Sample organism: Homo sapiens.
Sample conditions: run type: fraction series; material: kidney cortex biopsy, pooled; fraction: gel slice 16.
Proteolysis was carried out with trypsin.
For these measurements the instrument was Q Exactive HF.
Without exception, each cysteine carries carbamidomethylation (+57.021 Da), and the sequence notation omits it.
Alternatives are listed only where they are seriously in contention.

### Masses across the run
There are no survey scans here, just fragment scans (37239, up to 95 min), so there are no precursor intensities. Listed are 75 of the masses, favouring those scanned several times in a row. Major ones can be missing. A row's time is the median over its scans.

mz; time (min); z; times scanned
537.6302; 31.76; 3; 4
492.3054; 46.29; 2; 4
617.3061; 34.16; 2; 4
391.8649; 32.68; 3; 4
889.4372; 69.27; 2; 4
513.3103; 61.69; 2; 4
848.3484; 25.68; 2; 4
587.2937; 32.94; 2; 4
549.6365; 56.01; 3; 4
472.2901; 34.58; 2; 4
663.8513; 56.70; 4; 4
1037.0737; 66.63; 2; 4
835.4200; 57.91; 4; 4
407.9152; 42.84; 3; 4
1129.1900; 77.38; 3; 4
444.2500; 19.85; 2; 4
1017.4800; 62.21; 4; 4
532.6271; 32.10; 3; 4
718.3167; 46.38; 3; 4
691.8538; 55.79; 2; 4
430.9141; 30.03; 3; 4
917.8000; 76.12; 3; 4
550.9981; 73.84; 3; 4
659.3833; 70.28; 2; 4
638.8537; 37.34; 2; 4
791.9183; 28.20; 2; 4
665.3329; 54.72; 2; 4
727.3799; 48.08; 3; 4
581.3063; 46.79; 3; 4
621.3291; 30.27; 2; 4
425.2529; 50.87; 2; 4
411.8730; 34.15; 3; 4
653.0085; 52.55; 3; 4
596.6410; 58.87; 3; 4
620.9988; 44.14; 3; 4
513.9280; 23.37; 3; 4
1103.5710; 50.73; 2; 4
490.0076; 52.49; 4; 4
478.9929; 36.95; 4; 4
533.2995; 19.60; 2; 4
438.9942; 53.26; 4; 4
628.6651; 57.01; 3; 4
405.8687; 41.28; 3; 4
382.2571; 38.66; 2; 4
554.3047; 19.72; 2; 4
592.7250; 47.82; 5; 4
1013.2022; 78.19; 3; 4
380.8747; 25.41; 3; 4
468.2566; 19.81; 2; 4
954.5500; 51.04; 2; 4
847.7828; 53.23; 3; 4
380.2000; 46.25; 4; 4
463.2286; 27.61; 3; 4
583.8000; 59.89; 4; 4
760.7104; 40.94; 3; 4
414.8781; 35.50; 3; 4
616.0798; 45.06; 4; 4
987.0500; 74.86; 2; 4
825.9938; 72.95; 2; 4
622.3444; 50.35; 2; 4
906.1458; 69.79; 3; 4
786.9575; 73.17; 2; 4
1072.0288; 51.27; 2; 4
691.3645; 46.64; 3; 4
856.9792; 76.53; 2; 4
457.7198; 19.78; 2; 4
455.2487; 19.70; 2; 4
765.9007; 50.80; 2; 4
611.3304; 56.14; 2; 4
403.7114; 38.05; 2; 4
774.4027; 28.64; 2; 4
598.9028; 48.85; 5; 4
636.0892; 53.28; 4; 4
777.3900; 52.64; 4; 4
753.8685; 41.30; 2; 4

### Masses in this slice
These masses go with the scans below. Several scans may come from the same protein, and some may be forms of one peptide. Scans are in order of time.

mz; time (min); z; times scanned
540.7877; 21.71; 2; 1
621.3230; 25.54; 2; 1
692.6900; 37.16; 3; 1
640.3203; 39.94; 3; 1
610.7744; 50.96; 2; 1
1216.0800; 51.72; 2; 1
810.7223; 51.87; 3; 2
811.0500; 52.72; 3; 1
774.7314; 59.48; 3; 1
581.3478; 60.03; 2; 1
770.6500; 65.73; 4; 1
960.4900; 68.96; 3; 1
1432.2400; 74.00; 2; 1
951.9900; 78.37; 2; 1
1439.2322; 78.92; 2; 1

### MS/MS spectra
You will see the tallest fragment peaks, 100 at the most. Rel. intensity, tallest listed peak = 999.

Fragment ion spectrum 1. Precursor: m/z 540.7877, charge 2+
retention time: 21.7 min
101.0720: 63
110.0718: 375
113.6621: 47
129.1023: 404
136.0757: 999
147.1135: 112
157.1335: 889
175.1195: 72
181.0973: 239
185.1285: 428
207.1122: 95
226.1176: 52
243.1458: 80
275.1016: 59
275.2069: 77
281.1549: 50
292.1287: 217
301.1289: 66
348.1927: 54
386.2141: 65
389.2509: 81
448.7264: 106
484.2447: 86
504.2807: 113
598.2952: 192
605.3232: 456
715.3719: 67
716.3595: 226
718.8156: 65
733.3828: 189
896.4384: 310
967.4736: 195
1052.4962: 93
Best match: LAYQTDNKK
Probability: 99%
What each peak is: {"imm Q": 101.0720, "y1-H2O+": 129.1023, "imm Y": 136.0757, "y1+": 147.1135, "a2+": 157.1335, "b2+": 185.1285, "NK internal": 243.1458, "y2+": 275.2069, "YQ internal": 292.1287, "b3+": 348.1927, "y3+": 389.2509, "y7++": 448.7264, "y8++": 484.2447, "y4+": 504.2807, "y5+": 605.3232, "y6-H2O+": 715.3719, "y6-NH3+": 716.3595, "y6+": 733.3828, "y7+": 896.4384, "y8+": 967.4736}

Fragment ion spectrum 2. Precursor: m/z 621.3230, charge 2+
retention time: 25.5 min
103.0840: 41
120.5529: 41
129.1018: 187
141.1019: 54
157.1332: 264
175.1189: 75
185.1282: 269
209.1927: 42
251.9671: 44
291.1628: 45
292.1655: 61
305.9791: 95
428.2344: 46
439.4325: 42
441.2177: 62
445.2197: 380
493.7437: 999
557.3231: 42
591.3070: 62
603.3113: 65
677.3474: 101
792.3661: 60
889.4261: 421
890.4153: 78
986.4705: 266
Best match: ALAPPDVHHER
Probability: 99%
What each peak is: {"a2+": 157.1332, "y1+": 175.1189, "b2+": 185.1282, "y3+": 441.2177, "y7++": 445.2197, "y8++": 493.7437, "y5+": 677.3474, "y6+": 792.3661, "y7+": 889.4261, "y8+": 986.4705}

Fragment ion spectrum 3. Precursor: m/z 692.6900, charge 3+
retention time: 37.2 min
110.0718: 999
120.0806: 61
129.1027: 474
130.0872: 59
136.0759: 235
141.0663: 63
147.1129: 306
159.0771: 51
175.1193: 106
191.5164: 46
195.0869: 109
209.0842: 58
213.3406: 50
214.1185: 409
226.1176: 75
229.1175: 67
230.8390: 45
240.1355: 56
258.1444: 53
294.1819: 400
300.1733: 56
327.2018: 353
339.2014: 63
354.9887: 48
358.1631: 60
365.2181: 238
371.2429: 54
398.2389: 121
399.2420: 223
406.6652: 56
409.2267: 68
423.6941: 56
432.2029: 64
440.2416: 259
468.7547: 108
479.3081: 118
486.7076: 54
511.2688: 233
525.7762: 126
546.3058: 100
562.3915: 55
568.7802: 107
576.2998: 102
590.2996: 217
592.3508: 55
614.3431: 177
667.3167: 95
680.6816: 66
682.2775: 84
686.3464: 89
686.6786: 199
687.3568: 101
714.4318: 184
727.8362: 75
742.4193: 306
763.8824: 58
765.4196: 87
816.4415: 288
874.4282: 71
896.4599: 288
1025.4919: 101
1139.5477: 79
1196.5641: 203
Best match: RVAVTGGTHGNEMSGVYLAR with an M+1 precursor
Probability: 90%
What each peak is: {"imm H": 110.0718, "b2-NH3++": 120.0806, "imm Y": 136.0759, "y1+": 175.1193, "VTG-H2O internal": 240.1355, "VTG internal": 258.1444, "b9++": 440.2416, "b10++": 468.7547, "b11++": 525.7762, "b12++": 590.2996, "y12++": 667.3167, "precursor-H2O+++": 686.3464, "precursor-NH3+++": 686.6786, "b15++": 727.8362, "b8+": 742.4193, "y7+": 765.4196, "y8+": 896.4599, "y9+": 1025.4919, "y10+": 1139.5477, "y11+": 1196.5641}

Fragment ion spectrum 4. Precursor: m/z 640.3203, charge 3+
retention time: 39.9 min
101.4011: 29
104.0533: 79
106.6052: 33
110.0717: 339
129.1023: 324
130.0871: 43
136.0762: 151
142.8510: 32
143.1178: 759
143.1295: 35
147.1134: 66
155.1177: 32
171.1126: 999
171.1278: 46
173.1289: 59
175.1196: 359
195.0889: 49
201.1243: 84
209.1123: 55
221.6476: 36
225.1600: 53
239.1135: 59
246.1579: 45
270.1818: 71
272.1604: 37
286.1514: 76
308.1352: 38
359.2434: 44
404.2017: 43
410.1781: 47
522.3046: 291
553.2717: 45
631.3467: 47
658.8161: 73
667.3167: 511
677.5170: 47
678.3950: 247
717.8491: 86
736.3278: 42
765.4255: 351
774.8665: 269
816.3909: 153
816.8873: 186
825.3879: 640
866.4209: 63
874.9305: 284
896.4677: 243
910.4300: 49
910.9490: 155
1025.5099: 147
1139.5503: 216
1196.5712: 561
Best match: VAVTGGTHGNEMSGVYLAR
Probability: 99%
What each peak is: {"imm M": 104.0533, "imm H": 110.0717, "imm Y": 136.0762, "a2+": 143.1178, "b2+": 171.1126, "VT-CO internal": 173.1289, "y1+": 175.1196, "HG internal": 195.0889, "VT internal": 201.1243, "TH internal": 239.1135, "y2+": 246.1579, "b3+": 270.1818, "AVT internal": 272.1604, "y3+": 359.2434, "THGN internal": 410.1781, "y4+": 522.3046, "y12-NH3++": 658.8161, "y12++": 667.3167, "y6+": 678.3950, "y13++": 717.8491, "y7+": 765.4255, "y15++": 774.8665, "y16-H2O++": 816.3909, "y16-NH3++": 816.8873, "y16++": 825.3879, "y17-NH3++": 866.4209, "y17++": 874.9305, "y8+": 896.4677, "y18++": 910.4300, "y9+": 1025.5099, "y10+": 1139.5503, "y11+": 1196.5712}

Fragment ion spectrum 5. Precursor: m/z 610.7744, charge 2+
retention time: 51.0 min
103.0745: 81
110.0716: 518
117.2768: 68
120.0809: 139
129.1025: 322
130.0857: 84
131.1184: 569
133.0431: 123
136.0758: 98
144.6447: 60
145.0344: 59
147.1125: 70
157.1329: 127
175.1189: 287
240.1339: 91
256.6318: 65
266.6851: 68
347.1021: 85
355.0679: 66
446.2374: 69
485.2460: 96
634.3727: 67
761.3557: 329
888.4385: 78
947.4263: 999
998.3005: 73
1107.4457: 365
Best match: LCGEFEYFR
Probability: 99%
What each peak is: {"imm F": 120.0809, "imm C(cam)": 133.0431, "imm Y": 136.0758, "y1+": 175.1189, "CGE internal": 347.1021, "y3+": 485.2460, "y5+": 761.3557, "y7+": 947.4263, "y8+": 1107.4457}

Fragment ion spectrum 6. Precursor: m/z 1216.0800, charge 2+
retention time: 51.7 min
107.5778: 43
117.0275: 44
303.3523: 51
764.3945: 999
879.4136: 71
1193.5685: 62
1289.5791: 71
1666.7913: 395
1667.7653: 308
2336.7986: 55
Best match: TFTSSFLNSRPTPDDPYEVTR with an M+1 precursor
Probability: 30%
Alternatives: TFTSSFLN[+0.9840]SRPTPDDPYEVTR (25%)
What each peak is, assuming the first: {"y6+": 764.3945, "y7+": 879.4136, "y11+": 1289.5791, "b15+": 1666.7913}

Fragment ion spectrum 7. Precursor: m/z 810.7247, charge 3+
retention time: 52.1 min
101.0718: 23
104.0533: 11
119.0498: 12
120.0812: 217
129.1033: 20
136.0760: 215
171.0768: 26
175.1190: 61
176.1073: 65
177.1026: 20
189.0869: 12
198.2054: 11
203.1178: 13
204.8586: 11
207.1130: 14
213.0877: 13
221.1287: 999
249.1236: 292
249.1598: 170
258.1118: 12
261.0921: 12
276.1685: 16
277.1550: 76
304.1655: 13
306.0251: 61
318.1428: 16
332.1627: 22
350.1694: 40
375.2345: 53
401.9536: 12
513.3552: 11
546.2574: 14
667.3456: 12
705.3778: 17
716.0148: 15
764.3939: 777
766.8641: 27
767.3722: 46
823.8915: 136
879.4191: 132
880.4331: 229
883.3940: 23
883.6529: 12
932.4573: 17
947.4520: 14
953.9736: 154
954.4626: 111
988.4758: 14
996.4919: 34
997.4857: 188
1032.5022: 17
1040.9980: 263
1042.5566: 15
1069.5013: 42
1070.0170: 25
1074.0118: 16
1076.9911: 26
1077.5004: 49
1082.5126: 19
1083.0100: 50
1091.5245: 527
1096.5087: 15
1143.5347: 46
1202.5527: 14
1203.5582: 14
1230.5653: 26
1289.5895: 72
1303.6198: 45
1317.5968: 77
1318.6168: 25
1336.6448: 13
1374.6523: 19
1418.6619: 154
Best match: TFTSSFLNSRPTPDDPYEVTR
Probability: 99%
What each peak is: {"imm F": 120.0812, "imm Y": 136.0760, "TS-H2O internal": 171.0768, "y1+": 175.1190, "TS internal": 189.0869, "PD internal": 213.0877, "a2+": 221.1287, "b2+": 249.1236, "y2+": 276.1685, "b3-H2O+": 332.1627, "b3+": 350.1694, "y3+": 375.2345, "y9++": 546.2574, "y5+": 667.3456, "y6+": 764.3939, "y13++": 766.8641, "b14-H2O++": 767.3722, "y14++": 823.8915, "y7+": 879.4191, "y15++": 880.4331, "y16++": 953.9736, "y17-H2O++": 988.4758, "y17++": 997.4857, "y18++": 1040.9980, "b19-NH3++": 1069.5013, "y19-H2O++": 1082.5126, "y19-NH3++": 1083.0100, "y19++": 1091.5245, "y11+": 1289.5895}

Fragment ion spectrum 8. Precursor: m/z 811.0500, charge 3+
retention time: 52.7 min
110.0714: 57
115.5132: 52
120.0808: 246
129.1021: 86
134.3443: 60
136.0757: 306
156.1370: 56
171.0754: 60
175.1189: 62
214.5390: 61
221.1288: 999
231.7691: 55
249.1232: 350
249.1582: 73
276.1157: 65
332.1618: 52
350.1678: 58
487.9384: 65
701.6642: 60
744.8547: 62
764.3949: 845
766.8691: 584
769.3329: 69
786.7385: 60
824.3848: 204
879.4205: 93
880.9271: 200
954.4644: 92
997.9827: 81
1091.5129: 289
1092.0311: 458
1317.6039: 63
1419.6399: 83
Compared with scan 7, this peptide measures about 0.98 Da heavier. The peaks in common include scan 7's b2+, b3+, y1+, y6+, y7+ and y13++. Shifted by that mass, divided by the ion's charge: scan 7's y14++ to 824.3848, y15++ to 880.9271, y16++ to 954.4644, y17++ to 997.9827, y19++ to 1092.0311.
Best match: TFTSSFLN[+0.9840]SRPTPDDPYEVTR
Probability: 99%
What each peak is: {"imm F": 120.0808, "imm Y": 136.0757, "y1+": 175.1189, "a2+": 221.1288, "b2+": 249.1232, "b3-H2O+": 332.1618, "b3+": 350.1678, "y6+": 764.3949, "y13++": 766.8691, "y14++": 824.3848, "y7+": 879.4205, "y15++": 880.9271, "y16++": 954.4644, "y17++": 997.9827, "y9+": 1091.5129, "y19++": 1092.0311}

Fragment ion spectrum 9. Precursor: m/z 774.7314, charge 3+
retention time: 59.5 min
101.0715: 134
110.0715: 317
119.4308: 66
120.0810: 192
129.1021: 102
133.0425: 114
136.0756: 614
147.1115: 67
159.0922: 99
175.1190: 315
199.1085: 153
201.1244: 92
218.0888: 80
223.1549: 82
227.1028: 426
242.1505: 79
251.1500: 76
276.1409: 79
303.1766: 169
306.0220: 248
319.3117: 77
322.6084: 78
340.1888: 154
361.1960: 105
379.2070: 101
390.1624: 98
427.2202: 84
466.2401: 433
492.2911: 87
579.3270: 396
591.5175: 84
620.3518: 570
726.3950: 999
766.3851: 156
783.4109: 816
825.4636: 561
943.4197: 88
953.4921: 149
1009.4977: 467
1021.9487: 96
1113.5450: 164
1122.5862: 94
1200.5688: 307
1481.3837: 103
Best match: HLQLQYPELSCQVFLYQR
Probability: 99%
What each peak is: {"imm Q": 101.0715, "imm H": 110.0715, "imm F": 120.0810, "imm C(cam)": 133.0425, "imm Y": 136.0756, "y1+": 175.1190, "PE-CO internal": 199.1085, "LS internal": 201.1244, "a2+": 223.1549, "PE internal": 227.1028, "LQ internal": 242.1505, "b2+": 251.1500, "y2+": 303.1766, "b3-H2O+": 361.1960, "b3+": 379.2070, "YPE internal": 390.1624, "PELS internal": 427.2202, "y3+": 466.2401, "b4+": 492.2911, "y4+": 579.3270, "b5+": 620.3518, "y5+": 726.3950, "b6-NH3+": 766.3851, "b6+": 783.4109, "y6+": 825.4636, "b8+": 1009.4977, "y8+": 1113.5450, "b9+": 1122.5862, "y9+": 1200.5688}

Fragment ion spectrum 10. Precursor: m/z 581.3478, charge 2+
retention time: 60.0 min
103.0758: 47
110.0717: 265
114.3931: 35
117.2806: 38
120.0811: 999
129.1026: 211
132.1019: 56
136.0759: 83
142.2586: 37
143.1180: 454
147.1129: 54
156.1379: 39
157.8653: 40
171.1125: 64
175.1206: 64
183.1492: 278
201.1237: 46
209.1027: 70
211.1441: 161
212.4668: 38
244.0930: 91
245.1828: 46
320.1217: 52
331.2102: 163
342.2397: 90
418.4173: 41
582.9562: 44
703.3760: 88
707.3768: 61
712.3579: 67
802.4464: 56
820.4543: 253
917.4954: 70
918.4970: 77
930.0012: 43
Best match: TKINSYIPIL
Probability: 90%
What each peak is: {"y1+": 132.1019, "imm Y": 136.0759, "y2+": 245.1828, "y3+": 342.2397, "b6+": 707.3768, "b7-H2O+": 802.4464, "b7+": 820.4543, "b8+": 917.4954, "b8+ isotope": 918.4970}

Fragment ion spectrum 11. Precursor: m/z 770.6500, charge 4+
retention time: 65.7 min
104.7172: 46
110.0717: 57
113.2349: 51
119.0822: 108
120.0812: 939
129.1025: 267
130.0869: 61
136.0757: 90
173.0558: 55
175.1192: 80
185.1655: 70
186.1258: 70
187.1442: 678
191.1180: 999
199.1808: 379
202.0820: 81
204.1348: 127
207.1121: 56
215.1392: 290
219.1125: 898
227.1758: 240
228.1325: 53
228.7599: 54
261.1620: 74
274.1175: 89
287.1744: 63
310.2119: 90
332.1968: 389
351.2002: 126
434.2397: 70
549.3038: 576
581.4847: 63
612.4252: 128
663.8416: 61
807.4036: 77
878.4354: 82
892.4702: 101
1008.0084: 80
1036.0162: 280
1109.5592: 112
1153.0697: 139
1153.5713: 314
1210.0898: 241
Best match: AFIITLNSFGTELSKEDRETLYPTFGK with an M+2 precursor
Probability: 85%
What each peak is: {"imm F": 120.0812, "y1-H2O+": 129.1025, "y1-NH3+": 130.0869, "imm Y": 136.0757, "IT-CO internal": 187.1442, "a2+": 191.1180, "II-CO internal": 199.1808, "NS internal": 202.0820, "y2+": 204.1348, "IT internal": 215.1392, "b2+": 219.1125, "II internal": 227.1758, "LN internal": 228.1325, "FI internal": 261.1620, "b3+": 332.1968, "y3+": 351.2002, "y4-H2O+": 434.2397, "y5+": 549.3038, "y11++": 663.8416, "y23+++": 878.4354, "y15++": 892.4702, "y18++": 1036.0162, "y19++": 1109.5592, "y20++": 1153.0697, "y20++ isotope": 1153.5713, "y21++": 1210.0898}

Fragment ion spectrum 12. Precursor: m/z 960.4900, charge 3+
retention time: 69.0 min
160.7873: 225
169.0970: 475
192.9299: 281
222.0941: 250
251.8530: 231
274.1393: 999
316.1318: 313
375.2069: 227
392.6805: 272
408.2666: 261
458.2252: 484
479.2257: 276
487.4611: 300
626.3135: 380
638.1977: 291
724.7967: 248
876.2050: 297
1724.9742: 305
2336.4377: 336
Best match: GVAFVQTEKFTFTVPAM[+15.9949]PALTPAPSPAS with an M+1 precursor
Probability: 45%
Alternatives: GVAFVQ[+0.9840]TEKFTFTVPAM[+15.9949]PALTPAPSPAS (15%)
What each peak is, assuming the first: {"y3+": 274.1393, "PAM[+15.9949] internal": 316.1318, "b4+": 375.2069, "y5+": 458.2252, "y7+": 626.3135}

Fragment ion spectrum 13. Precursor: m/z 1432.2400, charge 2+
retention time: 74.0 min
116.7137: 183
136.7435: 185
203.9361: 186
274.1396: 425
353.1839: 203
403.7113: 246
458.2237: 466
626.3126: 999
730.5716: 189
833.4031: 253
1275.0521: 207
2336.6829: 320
Best match: GVAFVQTEKFTFTVPAMPALTPAPSPAS with an M+1 precursor
Probability: 40%
Alternatives: GVAFVQ[+0.9840]TEKFTFTVPAMPALTPAPSPAS (20%)
What each peak is, assuming the first: {"y3+": 274.1396, "PAPS internal": 353.1839, "y5+": 458.2237, "y7+": 626.3126}

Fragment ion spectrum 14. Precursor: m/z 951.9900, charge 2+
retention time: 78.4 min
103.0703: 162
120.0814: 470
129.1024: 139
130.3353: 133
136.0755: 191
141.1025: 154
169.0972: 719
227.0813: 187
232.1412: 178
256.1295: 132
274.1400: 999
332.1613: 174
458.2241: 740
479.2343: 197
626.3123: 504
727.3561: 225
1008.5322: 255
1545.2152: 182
Best match: FTFTVPAMPALTPAPSPAS
Probability: 90%
What each peak is: {"imm F": 120.0814, "PA-CO internal": 141.1025, "PA internal": 169.0972, "y3-H2O+": 256.1295, "y3+": 274.1400, "y5+": 458.2241, "b4-H2O+": 479.2343, "y7+": 626.3123, "y8+": 727.3561, "y11+": 1008.5322}

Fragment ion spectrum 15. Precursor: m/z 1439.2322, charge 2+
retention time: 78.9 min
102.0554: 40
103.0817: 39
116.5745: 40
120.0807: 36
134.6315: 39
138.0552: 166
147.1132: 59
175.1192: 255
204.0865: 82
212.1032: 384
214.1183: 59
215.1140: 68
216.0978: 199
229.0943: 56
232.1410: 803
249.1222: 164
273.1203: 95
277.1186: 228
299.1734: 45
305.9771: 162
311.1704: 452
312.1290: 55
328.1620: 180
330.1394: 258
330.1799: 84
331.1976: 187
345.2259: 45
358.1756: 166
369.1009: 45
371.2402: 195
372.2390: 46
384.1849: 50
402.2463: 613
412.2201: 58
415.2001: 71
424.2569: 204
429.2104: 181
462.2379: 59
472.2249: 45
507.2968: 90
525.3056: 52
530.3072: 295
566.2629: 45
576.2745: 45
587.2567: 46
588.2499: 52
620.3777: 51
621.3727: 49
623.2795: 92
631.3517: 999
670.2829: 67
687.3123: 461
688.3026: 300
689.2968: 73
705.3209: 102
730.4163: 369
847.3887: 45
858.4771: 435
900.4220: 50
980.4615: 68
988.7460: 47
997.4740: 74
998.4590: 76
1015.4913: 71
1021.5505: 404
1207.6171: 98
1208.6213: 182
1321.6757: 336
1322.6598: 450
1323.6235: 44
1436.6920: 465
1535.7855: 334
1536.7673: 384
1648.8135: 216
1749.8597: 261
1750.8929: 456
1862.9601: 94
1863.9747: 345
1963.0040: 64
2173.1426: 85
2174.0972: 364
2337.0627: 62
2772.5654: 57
Best match: EFVGGNTPNVLTLVDNWYQVTQGIGR
Probability: 99%
What each peak is: {"a1+": 102.0554, "imm F": 120.0807, "y1+": 175.1192, "PN internal": 212.1032, "NV internal": 214.1183, "y2-NH3+": 215.1140, "NT internal": 216.0978, "GGN internal": 229.0943, "y2+": 232.1410, "a2+": 249.1222, "GNT internal": 273.1203, "b2+": 277.1186, "QGI internal": 299.1734, "PNV internal": 311.1704, "VGGN internal": 328.1620, "GGNT internal": 330.1394, "y3+": 345.2259, "b3-H2O+": 358.1756, "y4+": 402.2463, "TPNV internal": 412.2201, "b4-H2O+": 415.2001, "PNVL internal": 424.2569, "b5-H2O+": 472.2249, "PNVLT internal": 525.3056, "y5+": 530.3072, "b6-NH3+": 587.2567, "y6+": 631.3517, "b7-H2O+": 687.3123, "b7-NH3+": 688.3026, "b7+": 705.3209, "y7+": 730.4163, "y8+": 858.4771, "b10-H2O+": 997.4740, "b10-NH3+": 998.4590, "b10+": 1015.4913, "y9+": 1021.5505, "y10+": 1207.6171, "y11+": 1321.6757, "y12+": 1436.6920, "y13+": 1535.7855, "y14+": 1648.8135, "y15+": 1749.8597, "y16+": 1862.9601, "y19+": 2173.1426}

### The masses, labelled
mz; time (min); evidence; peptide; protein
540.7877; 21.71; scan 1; LAYQTDNKK; TTC19
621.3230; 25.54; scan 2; ALAPPDVHHER; SLC30A7
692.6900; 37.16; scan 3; RVAVTGGTHGNEMSGVYLAR with an M+1 precursor; ACY3
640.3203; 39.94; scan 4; VAVTGGTHGNEMSGVYLAR; ACY3
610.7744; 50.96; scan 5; LCGEFEYFR; ATP6V0D2
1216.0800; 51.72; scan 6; TFTSSFLNSRPTPDDPYEVTR with an M+1 precursor (only a guess); ACY3, if the peptide is right
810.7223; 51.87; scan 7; TFTSSFLNSRPTPDDPYEVTR; ACY3
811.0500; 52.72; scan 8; TFTSSFLN[+0.9840]SRPTPDDPYEVTR; ACY3
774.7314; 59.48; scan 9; HLQLQYPELSCQVFLYQR; ACY3
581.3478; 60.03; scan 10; TKINSYIPIL; ATP6V0D2
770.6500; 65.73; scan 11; AFIITLNSFGTELSKEDRETLYPTFGK with an M+2 precursor; ATP6V0D2
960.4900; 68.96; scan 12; GVAFVQTEKFTFTVPAM[+15.9949]PALTPAPSPAS with an M+1 precursor (only a guess); ACY3, if the peptide is right
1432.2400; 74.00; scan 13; GVAFVQTEKFTFTVPAMPALTPAPSPAS with an M+1 precursor (only a guess); ACY3, if the peptide is right
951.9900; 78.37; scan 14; FTFTVPAMPALTPAPSPAS; ACY3
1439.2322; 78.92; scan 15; EFVGGNTPNVLTLVDNWYQVTQGIGR; APOL2

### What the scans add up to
- Scans 3, 4, 7, 8, 9 and 14: 5 peptides of N-acyl-aromatic-L-amino acid amidohydrolase (carboxylate-forming) (ACY3, Q96HD9). These scans cover residues 13-32, 72-92, 142-159 and 301-319 of its 319 residues. Scans 6, 12 and 13 may belong here too.
- Scans 5, 10 and 11: 3 peptides of V-type proton ATPase subunit d 2 (ATP6V0D2, Q8N8Y2). These scans cover residues 78-86, 220-246 and 341-350 of its 350 residues.